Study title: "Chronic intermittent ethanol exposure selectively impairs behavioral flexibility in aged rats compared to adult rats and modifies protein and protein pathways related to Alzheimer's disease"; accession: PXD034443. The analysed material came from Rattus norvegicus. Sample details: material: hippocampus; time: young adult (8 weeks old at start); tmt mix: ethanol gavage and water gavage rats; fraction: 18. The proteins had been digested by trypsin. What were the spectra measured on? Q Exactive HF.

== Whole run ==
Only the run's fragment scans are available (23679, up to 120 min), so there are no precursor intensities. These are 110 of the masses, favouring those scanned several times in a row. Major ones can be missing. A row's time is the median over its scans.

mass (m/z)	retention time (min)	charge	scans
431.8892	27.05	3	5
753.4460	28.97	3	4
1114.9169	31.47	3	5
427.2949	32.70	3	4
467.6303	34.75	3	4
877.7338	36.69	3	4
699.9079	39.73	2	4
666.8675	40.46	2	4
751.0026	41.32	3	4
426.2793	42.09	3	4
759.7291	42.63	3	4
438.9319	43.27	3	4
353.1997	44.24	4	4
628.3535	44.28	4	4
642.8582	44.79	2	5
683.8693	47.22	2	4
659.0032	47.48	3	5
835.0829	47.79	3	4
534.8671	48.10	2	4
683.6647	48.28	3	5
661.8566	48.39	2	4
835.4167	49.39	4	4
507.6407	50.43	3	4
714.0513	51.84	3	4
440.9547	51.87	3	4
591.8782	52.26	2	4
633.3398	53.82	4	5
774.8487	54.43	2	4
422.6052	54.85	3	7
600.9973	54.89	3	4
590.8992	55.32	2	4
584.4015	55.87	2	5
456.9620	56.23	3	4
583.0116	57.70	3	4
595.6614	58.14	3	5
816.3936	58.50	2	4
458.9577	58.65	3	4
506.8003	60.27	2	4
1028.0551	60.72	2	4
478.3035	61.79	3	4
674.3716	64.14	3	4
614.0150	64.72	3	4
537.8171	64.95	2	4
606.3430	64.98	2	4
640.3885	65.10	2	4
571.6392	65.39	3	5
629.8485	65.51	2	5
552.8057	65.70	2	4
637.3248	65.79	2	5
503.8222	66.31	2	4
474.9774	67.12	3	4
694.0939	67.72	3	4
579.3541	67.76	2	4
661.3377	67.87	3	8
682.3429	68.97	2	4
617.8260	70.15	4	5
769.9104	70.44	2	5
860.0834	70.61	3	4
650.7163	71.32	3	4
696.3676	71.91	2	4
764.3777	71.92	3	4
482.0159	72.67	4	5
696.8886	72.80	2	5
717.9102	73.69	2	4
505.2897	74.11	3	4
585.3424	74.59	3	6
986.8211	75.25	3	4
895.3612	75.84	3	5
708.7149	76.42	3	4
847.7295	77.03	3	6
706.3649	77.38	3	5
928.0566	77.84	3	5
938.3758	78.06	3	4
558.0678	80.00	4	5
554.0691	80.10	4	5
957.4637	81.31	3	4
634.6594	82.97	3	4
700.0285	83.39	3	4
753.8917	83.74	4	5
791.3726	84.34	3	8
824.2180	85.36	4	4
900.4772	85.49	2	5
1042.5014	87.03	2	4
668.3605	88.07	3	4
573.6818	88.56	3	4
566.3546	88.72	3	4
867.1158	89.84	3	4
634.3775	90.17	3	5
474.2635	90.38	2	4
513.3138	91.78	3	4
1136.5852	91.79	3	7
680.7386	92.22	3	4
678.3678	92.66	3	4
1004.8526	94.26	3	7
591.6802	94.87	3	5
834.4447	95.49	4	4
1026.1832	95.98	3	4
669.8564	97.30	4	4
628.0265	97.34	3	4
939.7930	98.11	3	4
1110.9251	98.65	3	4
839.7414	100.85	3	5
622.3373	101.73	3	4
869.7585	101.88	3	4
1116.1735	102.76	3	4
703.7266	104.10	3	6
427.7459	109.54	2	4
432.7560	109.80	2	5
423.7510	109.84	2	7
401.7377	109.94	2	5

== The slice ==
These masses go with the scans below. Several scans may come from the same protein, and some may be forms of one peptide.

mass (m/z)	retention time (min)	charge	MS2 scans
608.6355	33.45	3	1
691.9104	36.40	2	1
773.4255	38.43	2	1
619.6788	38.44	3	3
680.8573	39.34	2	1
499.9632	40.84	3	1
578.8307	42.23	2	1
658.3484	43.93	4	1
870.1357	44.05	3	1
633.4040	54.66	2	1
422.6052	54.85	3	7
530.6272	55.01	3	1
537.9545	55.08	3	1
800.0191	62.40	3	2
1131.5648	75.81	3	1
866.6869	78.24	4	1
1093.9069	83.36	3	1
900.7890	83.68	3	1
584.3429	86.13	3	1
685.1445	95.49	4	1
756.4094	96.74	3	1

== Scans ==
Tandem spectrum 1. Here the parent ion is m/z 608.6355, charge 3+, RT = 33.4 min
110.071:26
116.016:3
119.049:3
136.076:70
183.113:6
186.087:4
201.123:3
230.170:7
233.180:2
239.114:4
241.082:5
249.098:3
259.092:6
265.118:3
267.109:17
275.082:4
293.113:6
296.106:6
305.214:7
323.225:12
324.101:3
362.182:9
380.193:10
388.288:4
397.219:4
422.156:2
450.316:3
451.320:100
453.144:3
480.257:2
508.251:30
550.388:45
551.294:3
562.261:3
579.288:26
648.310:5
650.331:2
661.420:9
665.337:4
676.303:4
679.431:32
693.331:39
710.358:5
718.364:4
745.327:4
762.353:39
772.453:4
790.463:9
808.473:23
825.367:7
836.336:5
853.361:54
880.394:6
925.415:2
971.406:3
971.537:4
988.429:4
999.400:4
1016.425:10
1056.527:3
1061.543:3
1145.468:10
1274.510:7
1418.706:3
Top candidate: HELQANC[Carbamidomethyl]YEEVK[TMTpro]
Assignment confidence: 99%
Annotated peaks: 110.07: imm H | 136.08: imm Y | 186.09: internal AN | 239.11: a2 | 241.08: internal EE-H2O | 249.10: b2-H2O | 259.09: internal EE | 265.12: internal YE-CO | 267.11: b2 | 275.08: internal NC[Carbamidomethyl] | 293.11: internal YE | 296.11: internal C[Carbamidomethyl]Y-CO | 305.21: tag ion | 324.10: internal C[Carbamidomethyl]Y | 362.18: b3-H2O | 380.19: b3 | 422.16: internal YEE | 451.32: y1 | 453.14: internal C[Carbamidomethyl]YE | 480.26: a4 | 508.25: b4 | 550.39: y2 | 551.29: a5 | 562.26: b5-NH3 | 579.29: b5 | 661.42: y3-H2O | 665.34: a6 | 676.30: b6-NH3 | 679.43: y3 | 693.33: b6 | 790.46: y4-H2O | 808.47: y4 | 825.37: a7 | 836.34: b7-NH3 | 853.36: b7 | 971.54: y5 | 988.43: a8 | 999.40: b8-NH3 | 1016.43: b8 | 1145.47: b9 | 1274.51: b10

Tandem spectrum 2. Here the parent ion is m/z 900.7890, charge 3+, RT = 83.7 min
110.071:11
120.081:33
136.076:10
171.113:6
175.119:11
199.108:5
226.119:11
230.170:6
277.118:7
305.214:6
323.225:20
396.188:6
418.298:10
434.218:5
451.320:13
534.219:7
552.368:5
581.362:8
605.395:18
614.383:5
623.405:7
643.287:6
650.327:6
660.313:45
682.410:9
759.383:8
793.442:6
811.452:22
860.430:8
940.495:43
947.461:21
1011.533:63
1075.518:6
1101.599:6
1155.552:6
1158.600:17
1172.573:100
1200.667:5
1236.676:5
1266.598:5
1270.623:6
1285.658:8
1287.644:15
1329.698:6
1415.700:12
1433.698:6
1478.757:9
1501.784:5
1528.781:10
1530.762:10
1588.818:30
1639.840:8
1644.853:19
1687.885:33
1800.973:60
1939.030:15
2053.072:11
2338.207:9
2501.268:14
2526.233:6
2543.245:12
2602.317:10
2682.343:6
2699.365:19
Top candidate: [TMTpro]-LYTEEAFEQLPQSTVPEMQR
Assignment confidence: 99%
Annotated peaks: 120.08: imm F | 136.08: imm Y | 175.12: y1 | 226.12: internal PQ | 277.12: internal FE | 305.21: tag ion | 418.30: b1 | 434.22: y3 | 581.36: b2 | 643.29: y5-NH3 | 660.31: y5 | 682.41: b3 | 759.38: y6 | 793.44: b4-H2O | 811.45: b4 | 860.43: y7 | 940.50: b5 | 947.46: y8 | 1011.53: b6 | 1075.52: y9 | 1155.55: y10-NH3 | 1158.60: b7 | 1172.57: y10 | 1285.66: y11 | 1287.64: b8 | 1415.70: b9 | 1528.78: b10 | 2526.23: b19

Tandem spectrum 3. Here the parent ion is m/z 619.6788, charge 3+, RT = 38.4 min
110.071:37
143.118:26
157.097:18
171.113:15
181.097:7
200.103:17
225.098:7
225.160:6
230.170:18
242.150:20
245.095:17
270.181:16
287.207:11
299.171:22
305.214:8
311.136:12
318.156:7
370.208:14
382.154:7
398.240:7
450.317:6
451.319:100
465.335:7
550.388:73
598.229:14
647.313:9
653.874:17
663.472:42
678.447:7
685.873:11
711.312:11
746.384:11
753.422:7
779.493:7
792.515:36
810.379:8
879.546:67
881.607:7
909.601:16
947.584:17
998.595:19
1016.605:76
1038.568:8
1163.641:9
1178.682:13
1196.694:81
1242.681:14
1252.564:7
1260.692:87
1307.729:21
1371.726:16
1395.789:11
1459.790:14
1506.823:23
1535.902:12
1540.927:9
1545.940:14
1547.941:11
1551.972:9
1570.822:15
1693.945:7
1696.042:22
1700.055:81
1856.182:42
Top candidate: VGLQAQPM[Oxidation]HSELVK[TMTpro]
Assignment confidence: 85%
Lower-ranked matches: VGLQAQP[Oxidation]MHSELVK[TMTpro], 10%
Too few site-determining ions to place the modification firmly.
Annotated peaks under the best match: 110.07: imm H | 143.12: internal GL-CO | 157.10: b2 | 171.11: internal GL | 200.10: internal QA | 225.10: internal HS | 242.15: internal LQ | 245.10: internal PM[Oxidation] | 270.18: b3 | 299.17: internal GLQ | 305.21: tag ion | 370.21: internal GLQA | 382.15: internal PM[Oxidation]H | 398.24: b4 | 451.32: y1 | 550.39: y2 | 598.23: internal PM[Oxidation]HSE | 663.47: y3 | 685.87: y9-H2O^2 | 711.31: internal PM[Oxidation]HSEL | 792.52: y4 | 879.55: y5 | 998.60: y6-H2O | 1016.61: y6 | 1163.64: y7 | 1196.69: y8-CH4SO | 1242.68: y8-H2O | 1260.69: y8 | 1371.73: y9-NH3 | 1395.79: y10-CH4SO | 1459.79: y10 | 1570.82: y11-NH3 | 1693.95: y13-CH4SO

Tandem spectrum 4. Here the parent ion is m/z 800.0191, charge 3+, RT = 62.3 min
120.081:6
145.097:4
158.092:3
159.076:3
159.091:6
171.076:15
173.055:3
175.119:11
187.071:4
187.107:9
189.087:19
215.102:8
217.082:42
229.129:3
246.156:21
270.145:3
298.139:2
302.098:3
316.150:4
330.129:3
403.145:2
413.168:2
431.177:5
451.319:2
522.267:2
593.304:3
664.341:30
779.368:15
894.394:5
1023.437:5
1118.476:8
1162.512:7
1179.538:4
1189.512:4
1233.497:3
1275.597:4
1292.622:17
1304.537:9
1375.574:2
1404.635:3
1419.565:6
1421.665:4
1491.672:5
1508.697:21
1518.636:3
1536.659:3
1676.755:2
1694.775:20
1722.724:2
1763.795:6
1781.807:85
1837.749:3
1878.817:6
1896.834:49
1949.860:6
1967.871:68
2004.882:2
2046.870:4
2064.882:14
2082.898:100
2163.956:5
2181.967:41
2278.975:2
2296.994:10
Top candidate: TDVDADSWSEIREDDAAFEAR
Assignment confidence: 99%
Annotated peaks: 120.08: imm F | 158.09: y1-NH3 | 159.08: internal DA-CO | 159.09: imm W | 175.12: y1 | 187.07: internal DA | 187.11: internal DV-CO | 189.09: a2 | 215.10: internal DV | 217.08: b2 | 229.13: y2-NH3 | 246.16: y2 | 298.14: b3-H2O | 302.10: internal DAD | 316.15: b3 | 330.13: internal DVD | 413.17: b4-H2O | 431.18: b4 | 522.27: y4 | 593.30: y5 | 664.34: y6 | 779.37: y7 | 894.39: y8 | 1023.44: y9 | 1162.51: y10-NH3 | 1179.54: y10 | 1275.60: y11-NH3 | 1292.62: y11 | 1404.64: y12-NH3 | 1421.67: y12 | 1491.67: y13-NH3 | 1508.70: y13 | 1676.76: y14-H2O | 1694.78: y14 | 1763.80: y15-H2O | 1781.81: y15 | 1878.82: y16-H2O | 1896.83: y16 | 1949.86: y17-H2O | 1967.87: y17 | 2064.88: y18-H2O | 2082.90: y18 | 2163.96: y19-H2O | 2181.97: y19 | 2278.98: y20-H2O | 2296.99: y20

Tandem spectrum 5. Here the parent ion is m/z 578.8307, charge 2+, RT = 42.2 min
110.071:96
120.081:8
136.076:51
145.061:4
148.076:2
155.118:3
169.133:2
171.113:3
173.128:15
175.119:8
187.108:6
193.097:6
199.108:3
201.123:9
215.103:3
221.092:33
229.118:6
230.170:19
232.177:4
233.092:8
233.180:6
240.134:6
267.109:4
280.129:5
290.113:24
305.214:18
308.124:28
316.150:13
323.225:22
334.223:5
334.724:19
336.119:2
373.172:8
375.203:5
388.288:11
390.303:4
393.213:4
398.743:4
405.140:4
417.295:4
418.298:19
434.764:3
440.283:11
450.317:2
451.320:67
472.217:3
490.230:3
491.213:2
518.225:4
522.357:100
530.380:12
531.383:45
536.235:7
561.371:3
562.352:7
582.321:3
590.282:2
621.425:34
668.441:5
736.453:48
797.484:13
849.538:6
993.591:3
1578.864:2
Top candidate: YGSLDVAK[TMTpro]
Assignment confidence: 99%
Annotated peaks: 136.08: imm Y | 145.06: internal GS | 171.11: internal VA | 173.13: internal SL-CO | 187.11: internal DV-CO | 193.10: a2 | 201.12: internal SL | 215.10: internal DV | 221.09: b2 | 229.12: internal LD | 280.13: a3 | 290.11: b3-H2O | 305.21: tag ion | 308.12: b3 | 316.15: internal SLD | 373.17: internal GSLD | 451.32: y1 | 518.23: b5-H2O | 522.36: y2 | 536.24: b5 | 621.43: y3 | 736.45: y4 | 849.54: y5 | 993.59: y7

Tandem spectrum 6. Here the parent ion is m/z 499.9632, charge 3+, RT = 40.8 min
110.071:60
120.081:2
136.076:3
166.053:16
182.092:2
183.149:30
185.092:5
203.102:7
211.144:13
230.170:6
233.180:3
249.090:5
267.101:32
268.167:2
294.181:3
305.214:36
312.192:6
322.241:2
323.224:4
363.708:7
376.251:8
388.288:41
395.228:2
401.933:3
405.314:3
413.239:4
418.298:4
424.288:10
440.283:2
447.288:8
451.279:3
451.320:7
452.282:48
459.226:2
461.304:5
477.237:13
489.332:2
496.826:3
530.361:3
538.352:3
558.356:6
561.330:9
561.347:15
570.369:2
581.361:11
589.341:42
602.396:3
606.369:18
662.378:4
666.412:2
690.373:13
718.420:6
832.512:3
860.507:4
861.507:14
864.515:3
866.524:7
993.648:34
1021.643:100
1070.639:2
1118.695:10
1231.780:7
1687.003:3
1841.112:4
Top candidate: [TMTpro]-FHK[TMTpro]PITM[Oxidation]
Assignment confidence: 99%
Annotated peaks: 110.07: imm H | 120.08: imm F | 166.05: y1 | 183.15: internal PI-CO | 203.10: y2-CH4SO | 211.14: internal PI | 249.09: y2-H2O | 267.10: y2 | 294.18: internal PIT-H2O | 305.21: tag ion | 312.19: internal PIT | 413.24: y4-CH4SO | 424.29: a1 | 452.28: b1 | 459.23: y4-H2O | 477.24: y4 | 530.36: internal K[TMTpro]P | 561.35: a2 | 570.37: internal HK[TMTpro] | 589.34: b2 | 993.65: a3 | 1021.64: b3 | 1118.70: b4 | 1231.78: b5

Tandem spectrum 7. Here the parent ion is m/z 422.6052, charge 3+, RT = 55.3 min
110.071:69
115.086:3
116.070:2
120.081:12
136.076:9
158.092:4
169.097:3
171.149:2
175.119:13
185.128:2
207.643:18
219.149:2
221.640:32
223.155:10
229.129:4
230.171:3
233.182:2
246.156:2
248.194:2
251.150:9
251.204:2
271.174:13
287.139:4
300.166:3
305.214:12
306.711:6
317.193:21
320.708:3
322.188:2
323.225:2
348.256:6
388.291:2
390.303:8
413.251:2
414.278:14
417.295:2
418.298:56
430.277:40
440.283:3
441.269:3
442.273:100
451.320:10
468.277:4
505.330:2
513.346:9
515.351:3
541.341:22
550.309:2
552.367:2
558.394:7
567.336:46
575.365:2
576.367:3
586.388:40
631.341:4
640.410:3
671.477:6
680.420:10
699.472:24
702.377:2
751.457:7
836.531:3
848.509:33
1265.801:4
Top candidate: [TMTpro]-LPALHIAAR
Assignment confidence: 99%
Annotated peaks: 110.07: imm H | 158.09: y1-NH3 | 169.10: internal PA | 175.12: y1 | 185.13: internal AL | 223.16: internal LH-CO | 229.13: y2-NH3 | 246.16: y2 | 251.15: internal LH | 300.17: y3-NH3 | 305.21: tag ion | 317.19: y3 | 322.19: internal ALH | 390.30: a1 | 413.25: y4-NH3 | 418.30: b1 | 430.28: y4 | 515.35: b2 | 550.31: y5-NH3 | 558.39: a3 | 567.34: y5 | 586.39: b3 | 671.48: a4 | 680.42: y6 | 699.47: b4 | 751.46: y7 | 836.53: b5 | 848.51: y8 | 1265.80: precursor

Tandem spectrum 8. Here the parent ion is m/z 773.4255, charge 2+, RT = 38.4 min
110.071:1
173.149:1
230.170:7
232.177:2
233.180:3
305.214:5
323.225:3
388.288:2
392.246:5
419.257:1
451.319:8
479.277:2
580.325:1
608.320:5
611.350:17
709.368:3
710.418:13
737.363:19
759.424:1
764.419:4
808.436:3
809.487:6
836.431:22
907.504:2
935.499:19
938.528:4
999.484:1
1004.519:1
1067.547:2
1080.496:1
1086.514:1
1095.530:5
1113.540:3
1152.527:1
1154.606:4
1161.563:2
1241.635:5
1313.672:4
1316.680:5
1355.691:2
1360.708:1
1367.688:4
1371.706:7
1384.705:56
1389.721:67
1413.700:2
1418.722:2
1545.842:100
Top candidate: [TMTpro]-SSEEVVC[Carbamidomethyl]K[TMTpro]
Assignment confidence: 99%
Annotated peaks: 305.21: tag ion | 392.25: b1 | 451.32: y1 | 479.28: b2 | 580.33: a3 | 608.32: b3 | 611.35: y2 | 709.37: a4 | 710.42: y3 | 737.36: b4 | 764.42: precursor-H2O^2 | 808.44: a5 | 809.49: y4 | 836.43: b5 | 907.50: a6 | 935.50: b6 | 938.53: y5 | 1095.53: b7 | 1154.61: y7 | 1545.84: precursor

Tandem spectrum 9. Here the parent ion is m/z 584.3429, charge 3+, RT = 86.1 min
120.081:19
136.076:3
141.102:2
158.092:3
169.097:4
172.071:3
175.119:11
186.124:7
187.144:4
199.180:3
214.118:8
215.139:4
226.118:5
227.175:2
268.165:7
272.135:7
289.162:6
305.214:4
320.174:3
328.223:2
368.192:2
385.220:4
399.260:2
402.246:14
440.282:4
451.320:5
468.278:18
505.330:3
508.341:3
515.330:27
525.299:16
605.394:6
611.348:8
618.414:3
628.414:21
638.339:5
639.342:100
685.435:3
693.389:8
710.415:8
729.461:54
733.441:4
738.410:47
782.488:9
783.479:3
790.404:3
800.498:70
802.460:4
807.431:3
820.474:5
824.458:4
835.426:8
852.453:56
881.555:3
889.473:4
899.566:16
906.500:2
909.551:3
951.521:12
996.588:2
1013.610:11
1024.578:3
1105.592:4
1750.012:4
Top candidate: [TMTpro]-YGNVNVATLLLNR
Assignment confidence: 99%
Annotated peaks: 136.08: imm Y | 158.09: y1-NH3 | 172.07: internal GN | 175.12: y1 | 186.12: internal NV-CO | 187.14: internal TL-CO | 199.18: internal LL-CO | 214.12: internal NV | 215.14: internal TL | 227.18: internal LL | 272.14: y2-NH3 | 289.16: y2 | 305.21: tag ion | 328.22: internal TLL | 385.22: y3-NH3 | 399.26: internal ATLL | 402.25: y3 | 440.28: a1 | 468.28: b1 | 515.33: y4 | 525.30: b2 | 611.35: a3 | 628.41: y5 | 639.34: b3 | 710.42: a4 | 729.46: y6 | 738.41: b4 | 782.49: y7-H2O | 783.48: y7-NH3 | 800.50: y7 | 824.46: a5 | 835.43: b5-NH3 | 852.45: b5 | 881.56: y8-H2O | 899.57: y8 | 951.52: b6 | 996.59: y9-NH3 | 1013.61: y9 | 1105.59: b8-H2O

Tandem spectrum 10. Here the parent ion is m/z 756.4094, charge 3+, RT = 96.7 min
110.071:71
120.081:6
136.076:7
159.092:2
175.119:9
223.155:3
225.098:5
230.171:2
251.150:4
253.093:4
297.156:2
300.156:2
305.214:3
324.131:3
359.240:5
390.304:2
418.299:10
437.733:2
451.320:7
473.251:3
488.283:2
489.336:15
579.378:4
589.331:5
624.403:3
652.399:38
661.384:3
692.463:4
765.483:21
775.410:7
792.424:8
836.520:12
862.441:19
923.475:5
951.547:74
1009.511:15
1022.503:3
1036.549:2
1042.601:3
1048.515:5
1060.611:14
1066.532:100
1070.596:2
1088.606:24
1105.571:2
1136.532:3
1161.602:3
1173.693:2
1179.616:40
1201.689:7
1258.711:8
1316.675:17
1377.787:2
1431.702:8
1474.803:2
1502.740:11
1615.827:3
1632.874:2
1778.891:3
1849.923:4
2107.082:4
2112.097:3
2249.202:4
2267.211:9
Top candidate: [TMTpro]-LAYIADHLGFSWTELAR
Assignment confidence: 99%
Annotated peaks: 110.07: imm H | 120.08: imm F | 136.08: imm Y | 159.09: imm W | 175.12: y1 | 223.16: internal HL-CO | 225.10: internal DH-CO | 251.15: internal HL | 253.09: internal DH | 300.16: internal IAD | 305.21: tag ion | 324.13: internal ADH | 359.24: y3 | 390.30: a1 | 418.30: b1 | 488.28: y4 | 489.34: b2 | 589.33: y5 | 624.40: a3 | 652.40: b3 | 765.48: b4 | 775.41: y6 | 836.52: b5 | 862.44: y7 | 951.55: b6 | 1009.51: y8 | 1048.52: y9-H2O | 1060.61: a7 | 1066.53: y9 | 1070.60: b7-H2O | 1088.61: b7 | 1161.60: y10-H2O | 1173.69: a8 | 1179.62: y10 | 1201.69: b8 | 1258.71: b9 | 1316.68: y11 | 1431.70: y12 | 1474.80: b11-H2O | 1502.74: y13 | 1615.83: y14 | 1778.89: y15 | 1849.92: y16 | 2267.21: precursor

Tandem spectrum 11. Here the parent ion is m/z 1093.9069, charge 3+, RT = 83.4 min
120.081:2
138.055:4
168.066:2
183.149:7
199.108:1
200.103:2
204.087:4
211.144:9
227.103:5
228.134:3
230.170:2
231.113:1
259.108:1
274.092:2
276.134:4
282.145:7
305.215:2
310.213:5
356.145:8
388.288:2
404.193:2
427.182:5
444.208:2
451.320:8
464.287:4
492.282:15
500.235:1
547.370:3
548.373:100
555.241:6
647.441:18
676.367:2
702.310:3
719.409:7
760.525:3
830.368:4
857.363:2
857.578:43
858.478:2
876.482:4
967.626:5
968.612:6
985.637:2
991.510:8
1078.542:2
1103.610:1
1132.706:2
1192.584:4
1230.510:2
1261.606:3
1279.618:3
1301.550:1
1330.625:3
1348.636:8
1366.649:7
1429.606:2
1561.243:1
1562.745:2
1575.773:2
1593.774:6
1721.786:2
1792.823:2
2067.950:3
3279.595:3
Top candidate: VQPPSPLPSSIDSNSSPEEAQFQPIVPK[TMTpro]
Assignment confidence: 90%
Annotated peaks: 120.08: imm F | 183.15: internal PL-CO | 199.11: internal PE-CO | 200.10: internal AQ | 211.14: internal PL | 227.10: internal PE | 228.13: b2 | 276.13: internal QF | 282.15: internal PPS | 305.22: tag ion | 310.21: internal PIV | 356.15: internal PEE | 404.19: internal QFQ | 427.18: internal PEEA | 451.32: y1 | 492.28: internal PPSPL | 500.24: internal PSSID | 548.37: y2 | 555.24: internal PEEAQ | 647.44: y3 | 702.31: internal PEEAQF | 719.41: b7 | 760.53: y4 | 857.58: y5 | 968.61: y6-NH3 | 985.64: y6 | 1103.61: b11 | 1132.71: y7 | 1575.77: b16-H2O | 1593.77: b16

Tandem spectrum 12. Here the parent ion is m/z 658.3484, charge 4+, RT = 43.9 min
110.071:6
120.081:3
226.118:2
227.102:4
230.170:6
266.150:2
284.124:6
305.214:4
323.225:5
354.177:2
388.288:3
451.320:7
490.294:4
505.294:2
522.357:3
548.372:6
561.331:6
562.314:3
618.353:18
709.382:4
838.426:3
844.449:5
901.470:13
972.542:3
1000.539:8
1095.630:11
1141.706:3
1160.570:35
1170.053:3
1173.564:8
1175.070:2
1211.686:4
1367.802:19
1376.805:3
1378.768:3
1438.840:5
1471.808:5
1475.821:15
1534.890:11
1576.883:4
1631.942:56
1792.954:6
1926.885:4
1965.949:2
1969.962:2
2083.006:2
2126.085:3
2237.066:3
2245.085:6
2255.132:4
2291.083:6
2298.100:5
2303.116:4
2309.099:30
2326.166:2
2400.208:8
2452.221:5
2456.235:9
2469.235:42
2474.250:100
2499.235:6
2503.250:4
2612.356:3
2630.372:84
Top candidate: [TMTpro]-AEGFESESEEGATK[TMTpro]PK[TMTpro] with a sodium ion in place of a proton (+21.982 Da) (unlocalised)
Assignment confidence: 40%
Annotated peaks: 120.08: imm F | 305.21: tag ion | 451.32: y1 | 505.29: b2 | 548.37: y2 | 562.31: b3 | 709.38: b4 | 838.43: b5 | 1576.88: y9 | 1792.95: y11 | 2083.01: b14 | 2126.09: y14 | 2255.13: y15 | 2630.37: precursor

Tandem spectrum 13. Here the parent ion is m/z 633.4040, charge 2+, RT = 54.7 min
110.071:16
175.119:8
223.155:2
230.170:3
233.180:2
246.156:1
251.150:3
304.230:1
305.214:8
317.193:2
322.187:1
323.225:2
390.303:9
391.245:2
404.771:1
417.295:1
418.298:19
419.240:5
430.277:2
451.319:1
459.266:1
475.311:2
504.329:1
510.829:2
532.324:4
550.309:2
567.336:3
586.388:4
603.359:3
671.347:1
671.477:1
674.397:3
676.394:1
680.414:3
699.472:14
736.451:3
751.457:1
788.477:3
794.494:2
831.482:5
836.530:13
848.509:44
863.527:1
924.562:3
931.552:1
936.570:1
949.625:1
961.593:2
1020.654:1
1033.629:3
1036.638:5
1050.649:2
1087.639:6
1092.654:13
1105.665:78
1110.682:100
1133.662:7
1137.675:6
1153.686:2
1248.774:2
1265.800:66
The same neutral mass as scan 7, in a different charge state. Shared peaks include scan 7's y1, y2, y3, y4, y5, y6, y7 and y8.
Top candidate: [TMTpro]-LPALHIAAR
Assignment confidence: 99%
Annotated peaks: 110.07: imm H | 175.12: y1 | 246.16: y2 | 305.21: tag ion | 317.19: y3 | 322.19: internal ALH | 390.30: a1 | 418.30: b1 | 419.24: internal PALH | 430.28: y4 | 475.31: b6^2 | 510.83: b7^2 | 532.32: internal PALHI | 550.31: y5-NH3 | 567.34: y5 | 586.39: b3 | 603.36: internal PALHIA | 671.48: a4 | 680.41: y6 | 699.47: b4 | 751.46: y7 | 831.48: y8-NH3 | 836.53: b5 | 848.51: y8 | 1020.65: b7 | 1265.80: precursor

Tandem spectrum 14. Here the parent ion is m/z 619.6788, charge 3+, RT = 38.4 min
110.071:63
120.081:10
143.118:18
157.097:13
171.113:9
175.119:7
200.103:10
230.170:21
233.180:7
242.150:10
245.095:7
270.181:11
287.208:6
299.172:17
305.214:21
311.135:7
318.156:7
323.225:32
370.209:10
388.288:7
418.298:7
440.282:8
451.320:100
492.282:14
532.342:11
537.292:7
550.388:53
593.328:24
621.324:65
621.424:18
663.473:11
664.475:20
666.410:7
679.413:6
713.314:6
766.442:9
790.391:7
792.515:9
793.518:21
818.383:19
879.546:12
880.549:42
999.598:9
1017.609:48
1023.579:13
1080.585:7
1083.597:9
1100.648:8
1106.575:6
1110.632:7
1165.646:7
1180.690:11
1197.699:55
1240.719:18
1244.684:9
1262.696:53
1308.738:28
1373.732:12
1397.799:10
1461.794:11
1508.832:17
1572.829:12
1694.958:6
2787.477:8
The same precursor as scan 3 and at about the same time. Recurring here: that scan's b2, b3, y1, y2, y3, y4 and y5.
Top candidate: VGLQAQPM[Oxidation]HSELVK[TMTpro]
Assignment confidence: 80%
Lower-ranked matches: VGLQAQP[Oxidation]MHSELVK[TMTpro], 10%; VGLQAQPMH[Oxidation]SELVK[TMTpro], 5%
Too few site-determining ions to place the modification firmly.
Annotated peaks under the best match: 110.07: imm H | 157.10: b2 | 270.18: b3 | 299.17: internal GLQ | 305.21: tag ion | 370.21: internal GLQA | 451.32: y1 | 550.39: y2 | 663.47: y3 | 792.52: y4 | 879.55: y5

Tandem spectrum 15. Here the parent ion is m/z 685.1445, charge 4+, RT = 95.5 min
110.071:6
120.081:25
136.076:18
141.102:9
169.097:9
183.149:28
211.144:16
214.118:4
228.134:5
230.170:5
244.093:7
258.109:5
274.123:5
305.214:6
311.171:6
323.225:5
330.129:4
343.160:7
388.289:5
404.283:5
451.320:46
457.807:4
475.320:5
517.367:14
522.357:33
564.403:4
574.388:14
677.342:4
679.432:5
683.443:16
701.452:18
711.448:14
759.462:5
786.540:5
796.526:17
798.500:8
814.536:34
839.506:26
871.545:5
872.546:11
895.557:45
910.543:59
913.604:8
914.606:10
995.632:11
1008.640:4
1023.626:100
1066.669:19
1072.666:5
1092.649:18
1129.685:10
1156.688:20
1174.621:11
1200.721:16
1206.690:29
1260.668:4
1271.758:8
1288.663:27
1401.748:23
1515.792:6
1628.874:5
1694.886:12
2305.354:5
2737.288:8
Top candidate: [TMTpro]-GLVHQAIC[Trioxidation]NLNITLPIYAK[TMTpro]
Assignment confidence: 90%
Annotated peaks: 110.07: imm H | 136.08: imm Y | 183.15: internal LP-CO | 211.14: internal LP | 228.13: internal NL | 305.21: tag ion | 451.32: y1 | 475.32: b2 | 522.36: y2 | 574.39: b3 | 711.45: b4 | 798.50: y4 | 839.51: b5 | 895.56: y5 | 910.54: b6 | 995.63: a7 | 1008.64: y6 | 1023.63: b7 | 1174.62: b8 | 1260.67: a9 | 1288.66: b9 | 1401.75: b10 | 1515.79: b11 | 1628.87: b12

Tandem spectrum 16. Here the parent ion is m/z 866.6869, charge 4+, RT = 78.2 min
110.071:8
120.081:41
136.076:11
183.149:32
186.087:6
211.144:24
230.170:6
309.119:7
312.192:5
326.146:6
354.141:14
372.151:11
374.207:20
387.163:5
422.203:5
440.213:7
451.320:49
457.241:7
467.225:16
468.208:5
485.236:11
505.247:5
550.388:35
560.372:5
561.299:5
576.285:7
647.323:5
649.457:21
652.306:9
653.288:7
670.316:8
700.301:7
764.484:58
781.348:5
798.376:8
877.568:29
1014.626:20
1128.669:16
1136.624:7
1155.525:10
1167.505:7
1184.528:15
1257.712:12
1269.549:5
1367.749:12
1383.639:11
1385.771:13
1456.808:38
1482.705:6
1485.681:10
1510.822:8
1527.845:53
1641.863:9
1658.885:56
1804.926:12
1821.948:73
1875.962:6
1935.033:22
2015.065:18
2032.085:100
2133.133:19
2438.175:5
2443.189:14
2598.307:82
Top candidate: EGANINAQSQNGFTPLYMAAQENHIDVVK[TMTpro]
Assignment confidence: 99%
Annotated peaks: 110.07: imm H | 120.08: imm F | 136.08: imm Y | 183.15: internal PL-CO | 186.09: internal AN | 211.14: internal PL | 312.19: internal TPL | 354.14: b4-H2O | 372.15: b4 | 374.21: internal PLY | 387.16: internal SQNG | 451.32: y1 | 457.24: a5 | 467.23: b5-H2O | 468.21: b5-NH3 | 485.24: b5 | 505.25: internal PLYM | 550.39: y2 | 576.29: internal PLYMA | 647.32: internal PLYMAA | 649.46: y3 | 652.31: b7-H2O | 653.29: b7-NH3 | 670.32: b7 | 764.48: y4 | 781.35: b8-NH3 | 798.38: b8 | 877.57: y5 | 1014.63: y6 | 1128.67: y7 | 1167.51: b12-NH3 | 1184.53: b12 | 1257.71: y8 | 1367.75: y9-H2O | 1385.77: y9 | 1456.81: y10 | 1510.82: y11-NH3 | 1527.85: y11 | 1641.86: y12-NH3 | 1658.89: y12 | 1804.93: y13-NH3 | 1821.95: y13 | 1935.03: y14 | 2015.07: y15-NH3 | 2032.09: y15 | 2133.13: y16

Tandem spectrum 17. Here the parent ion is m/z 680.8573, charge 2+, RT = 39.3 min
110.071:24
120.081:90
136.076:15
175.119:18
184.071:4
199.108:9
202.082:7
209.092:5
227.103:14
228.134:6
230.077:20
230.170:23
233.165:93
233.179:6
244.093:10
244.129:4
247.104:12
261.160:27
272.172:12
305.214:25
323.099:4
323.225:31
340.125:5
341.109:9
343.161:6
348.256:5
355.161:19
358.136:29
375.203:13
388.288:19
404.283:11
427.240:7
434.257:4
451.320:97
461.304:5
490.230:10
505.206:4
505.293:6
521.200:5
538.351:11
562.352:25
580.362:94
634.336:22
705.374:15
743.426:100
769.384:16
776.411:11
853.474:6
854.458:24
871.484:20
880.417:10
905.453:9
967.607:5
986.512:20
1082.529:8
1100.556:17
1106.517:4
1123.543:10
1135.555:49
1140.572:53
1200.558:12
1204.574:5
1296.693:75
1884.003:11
Top candidate: FINDQYEK[TMTpro]
Assignment confidence: 99%
Annotated peaks: 120.08: imm F | 136.08: imm Y | 202.08: internal ND-CO | 228.13: internal IN | 230.08: internal ND | 233.17: a2 | 244.09: internal DQ | 261.16: b2 | 305.21: tag ion | 343.16: internal IND | 358.14: internal NDQ | 375.20: b3 | 427.24: y4-H2O^2 | 451.32: y1 | 490.23: b4 | 521.20: internal NDQY | 562.35: y2-H2O | 580.36: y2 | 743.43: y3 | 853.47: y4-H2O | 854.46: y4-NH3 | 871.48: y4 | 986.51: y5 | 1100.56: y6

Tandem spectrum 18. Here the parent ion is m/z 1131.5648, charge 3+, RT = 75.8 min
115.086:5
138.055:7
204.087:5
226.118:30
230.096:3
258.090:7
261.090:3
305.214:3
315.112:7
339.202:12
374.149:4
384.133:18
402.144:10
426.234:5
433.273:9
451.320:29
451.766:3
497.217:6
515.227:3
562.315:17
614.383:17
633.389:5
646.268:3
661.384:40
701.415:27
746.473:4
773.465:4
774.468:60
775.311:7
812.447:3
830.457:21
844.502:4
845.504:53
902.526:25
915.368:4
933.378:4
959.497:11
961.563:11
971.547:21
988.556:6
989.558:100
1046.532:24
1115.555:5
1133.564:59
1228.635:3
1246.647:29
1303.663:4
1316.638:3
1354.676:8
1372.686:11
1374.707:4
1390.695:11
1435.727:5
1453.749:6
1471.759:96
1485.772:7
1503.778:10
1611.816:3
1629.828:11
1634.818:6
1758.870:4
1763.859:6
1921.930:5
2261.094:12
Top candidate: [TMTpro]-QEVIAGSPC[Carbamidomethyl]GSLMEGTPQISSEESYK[TMTpro]
Assignment confidence: 99%
Annotated peaks: 226.12: internal PQ | 230.10: internal PC[Carbamidomethyl]-CO | 258.09: internal PC[Carbamidomethyl] | 261.09: internal ME | 305.21: tag ion | 315.11: internal PC[Carbamidomethyl]G | 339.20: internal PQI | 402.14: internal GSPC[Carbamidomethyl] | 426.23: internal PQIS | 433.27: b1 | 451.32: y1 | 515.23: internal PC[Carbamidomethyl]GSL | 562.32: b2 | 614.38: y2 | 633.39: a3 | 646.27: internal PC[Carbamidomethyl]GSLM | 661.38: b3 | 701.42: y3 | 746.47: a4 | 774.47: b4 | 812.45: y4-H2O | 830.46: y4 | 845.50: b5 | 902.53: b6 | 959.50: y5 | 961.56: a7 | 971.55: b7-H2O | 989.56: b7 | 1046.53: y6 | 1115.56: y7-H2O | 1133.56: y7 | 1228.64: b9-H2O | 1246.65: b9 | 1303.66: b10 | 1372.69: b11-H2O | 1374.71: y9 | 1390.70: b11 | 1453.75: y10-H2O | 1471.76: y10 | 1485.77: b12-H2O | 1503.78: b12 | 1611.82: y12-H2O | 1629.83: y12 | 1634.82: b13 | 1758.87: y13 | 1763.86: b14 | 1921.93: b16

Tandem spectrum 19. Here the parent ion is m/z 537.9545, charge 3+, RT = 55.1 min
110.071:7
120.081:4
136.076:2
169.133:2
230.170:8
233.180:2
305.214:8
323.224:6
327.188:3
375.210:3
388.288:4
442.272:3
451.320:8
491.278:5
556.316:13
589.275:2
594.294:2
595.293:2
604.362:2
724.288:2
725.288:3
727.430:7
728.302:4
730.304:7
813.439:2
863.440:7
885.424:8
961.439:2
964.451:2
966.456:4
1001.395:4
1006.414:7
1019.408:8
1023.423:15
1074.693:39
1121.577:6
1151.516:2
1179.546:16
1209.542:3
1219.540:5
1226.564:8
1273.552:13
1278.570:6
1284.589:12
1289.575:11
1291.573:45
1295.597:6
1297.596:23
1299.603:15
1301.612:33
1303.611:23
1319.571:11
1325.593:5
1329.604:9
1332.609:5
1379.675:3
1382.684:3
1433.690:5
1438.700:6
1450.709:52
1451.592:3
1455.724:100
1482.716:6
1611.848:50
Top candidate: not identified

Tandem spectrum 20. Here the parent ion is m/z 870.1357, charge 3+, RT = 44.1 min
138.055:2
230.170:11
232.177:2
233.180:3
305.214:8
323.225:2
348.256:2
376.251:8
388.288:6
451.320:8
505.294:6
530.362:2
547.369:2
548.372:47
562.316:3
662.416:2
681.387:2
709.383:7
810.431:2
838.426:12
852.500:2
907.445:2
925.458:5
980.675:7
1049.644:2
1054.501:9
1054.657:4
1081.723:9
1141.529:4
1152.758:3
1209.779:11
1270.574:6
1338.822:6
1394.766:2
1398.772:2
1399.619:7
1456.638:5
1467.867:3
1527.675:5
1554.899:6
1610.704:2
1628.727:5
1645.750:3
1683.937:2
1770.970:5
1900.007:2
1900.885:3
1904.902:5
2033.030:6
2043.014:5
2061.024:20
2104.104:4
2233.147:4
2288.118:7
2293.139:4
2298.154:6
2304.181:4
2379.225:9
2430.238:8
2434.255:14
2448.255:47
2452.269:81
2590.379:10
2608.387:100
Top candidate: [TMTpro]-AEGFESESEEGATK[TMTpro]PK[TMTpro]
Assignment confidence: 99%
Annotated peaks: 305.21: tag ion | 348.26: a1 | 376.25: b1 | 451.32: y1 | 505.29: b2 | 530.36: y2-H2O | 548.37: y2 | 562.32: b3 | 662.42: internal GATK[TMTpro] | 681.39: a4 | 709.38: b4 | 810.43: a5 | 838.43: b5 | 907.45: b6-H2O | 925.46: b6 | 980.68: y3 | 1054.50: b7 | 1081.72: y4 | 1141.53: b8 | 1152.76: y5 | 1209.78: y6 | 1270.57: b9 | 1338.82: y7 | 1399.62: b10 | 1456.64: b11 | 1467.87: y8 | 1527.68: b12 | 1554.90: y9 | 1610.70: b13-H2O | 1628.73: b13 | 1683.94: y10 | 1770.97: y11 | 1900.01: y12 | 2033.03: a14 | 2043.01: b14-H2O | 2061.02: b14 | 2104.10: y14 | 2233.15: y15 | 2608.39: precursor

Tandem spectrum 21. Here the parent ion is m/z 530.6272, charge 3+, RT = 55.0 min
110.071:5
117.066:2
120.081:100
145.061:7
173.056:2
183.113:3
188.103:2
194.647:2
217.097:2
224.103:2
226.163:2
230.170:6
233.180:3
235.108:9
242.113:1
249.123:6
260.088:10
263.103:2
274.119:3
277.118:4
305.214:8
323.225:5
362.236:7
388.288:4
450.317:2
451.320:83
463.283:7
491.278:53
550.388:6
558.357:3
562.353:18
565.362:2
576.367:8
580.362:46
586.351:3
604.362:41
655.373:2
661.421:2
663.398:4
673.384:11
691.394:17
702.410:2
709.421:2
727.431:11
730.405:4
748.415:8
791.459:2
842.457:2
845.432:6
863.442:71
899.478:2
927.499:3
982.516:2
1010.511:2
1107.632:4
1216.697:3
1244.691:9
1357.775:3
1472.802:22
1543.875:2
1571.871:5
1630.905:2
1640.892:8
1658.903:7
Top candidate: [TMTpro]-GELSGDFEK[TMTpro]
Assignment confidence: 99%
Annotated peaks: 117.07: internal SG-CO | 120.08: imm F | 145.06: internal SG | 173.06: internal GD | 226.16: y1^2 | 235.11: internal DF-CO | 249.12: internal FE-CO | 260.09: internal SGD | 263.10: internal DF | 277.12: internal FE | 305.21: tag ion | 362.24: b1 | 451.32: y1 | 463.28: a2 | 491.28: b2 | 562.35: y2-H2O | 576.37: a3 | 580.36: y2 | 586.35: b3-H2O | 604.36: b3 | 663.40: a4 | 673.38: b4-H2O | 691.39: b4 | 709.42: y3-H2O | 727.43: y3 | 730.41: b5-H2O | 748.42: b5 | 842.46: y4 | 845.43: b6-H2O | 863.44: b6 | 899.48: y5 | 982.52: a7 | 1010.51: b7

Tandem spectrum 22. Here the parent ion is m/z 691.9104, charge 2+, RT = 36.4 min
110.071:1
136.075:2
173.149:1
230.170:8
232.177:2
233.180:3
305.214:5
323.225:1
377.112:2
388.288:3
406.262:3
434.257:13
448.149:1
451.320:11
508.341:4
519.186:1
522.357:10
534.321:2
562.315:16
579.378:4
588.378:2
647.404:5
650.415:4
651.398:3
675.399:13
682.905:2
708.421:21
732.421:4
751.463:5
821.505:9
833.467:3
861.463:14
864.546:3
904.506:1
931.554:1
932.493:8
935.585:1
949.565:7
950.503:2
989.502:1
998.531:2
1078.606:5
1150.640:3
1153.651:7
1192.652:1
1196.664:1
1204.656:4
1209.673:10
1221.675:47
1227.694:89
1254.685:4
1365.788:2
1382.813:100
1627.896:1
Top candidate: [TMTpro]-EQIGEAK[TMTpro]
Assignment confidence: 99%
Annotated peaks: 305.21: tag ion | 406.26: a1 | 434.26: b1 | 451.32: y1 | 522.36: y2 | 534.32: a2 | 562.32: b2 | 647.40: a3 | 651.40: y3 | 675.40: b3 | 682.91: precursor-H2O^2 | 708.42: y4 | 732.42: b4 | 821.51: y5 | 833.47: a5 | 861.46: b5 | 904.51: a6 | 931.55: y6-H2O | 932.49: b6 | 949.57: y6 | 1382.81: precursor

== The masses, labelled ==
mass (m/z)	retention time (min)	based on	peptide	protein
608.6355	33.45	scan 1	HELQANC[Carbamidomethyl]YEEVK[TMTpro]	Cfl1
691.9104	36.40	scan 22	[TMTpro]-EQIGEAK[TMTpro]	Ank2
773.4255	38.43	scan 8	[TMTpro]-SSEEVVC[Carbamidomethyl]K[TMTpro]	Them4
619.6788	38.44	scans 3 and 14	VGLQAQPM[Oxidation]HSELVK[TMTpro] (site uncertain)	Ank2
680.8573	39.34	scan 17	FINDQYEK[TMTpro]	Septin9
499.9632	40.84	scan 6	[TMTpro]-FHK[TMTpro]PITM[Oxidation]	Ank2
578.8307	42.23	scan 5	YGSLDVAK[TMTpro]	Ank2
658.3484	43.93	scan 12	[TMTpro]-AEGFESESEEGATK[TMTpro]PK[TMTpro] + a sodium ion in place of a proton (+21.982 Da) (site open) (only a guess)	Ank2, if the peptide is right
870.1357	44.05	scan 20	[TMTpro]-AEGFESESEEGATK[TMTpro]PK[TMTpro]	Ank2
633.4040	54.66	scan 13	[TMTpro]-LPALHIAAR	Ank2
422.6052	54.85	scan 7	[TMTpro]-LPALHIAAR	Ank2
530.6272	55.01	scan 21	[TMTpro]-GELSGDFEK[TMTpro]	Anxa6
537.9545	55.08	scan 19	unlabelled	-
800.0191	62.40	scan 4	TDVDADSWSEIREDDAAFEAR	Ank2
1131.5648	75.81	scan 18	[TMTpro]-QEVIAGSPC[Carbamidomethyl]GSLMEGTPQISSEESYK[TMTpro]	Ank2
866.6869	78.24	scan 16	EGANINAQSQNGFTPLYMAAQENHIDVVK[TMTpro]	Ank2
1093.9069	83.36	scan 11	VQPPSPLPSSIDSNSSPEEAQFQPIVPK[TMTpro]	Ank2
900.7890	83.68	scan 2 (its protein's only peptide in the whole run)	[TMTpro]-LYTEEAFEQLPQSTVPEMQR	Dhx35 (rests on one peptide)
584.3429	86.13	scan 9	[TMTpro]-YGNVNVATLLLNR	Ank2
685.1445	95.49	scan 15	[TMTpro]-GLVHQAIC[Trioxidation]NLNITLPIYAK[TMTpro]	Ank2
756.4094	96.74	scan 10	[TMTpro]-LAYIADHLGFSWTELAR	Ank2

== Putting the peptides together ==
- Scans 3, 4, 5, 6, 7, 9, 10, 11, 13, 14, 15, 16, 18, 20 and 22: 13 peptides of Ankyrin 2 (Ank2, F1M5N3). These scans cover residues 115-143, 189-197, 239-251, 569-576, 1157-1170, 1192-1198, 1402-1420, 2172-2197, 2221-2227, 2649-2676, 2997-3017, 3376-3391 and 3528-3544 of its 4017 residues. Scan 12 may belong here too.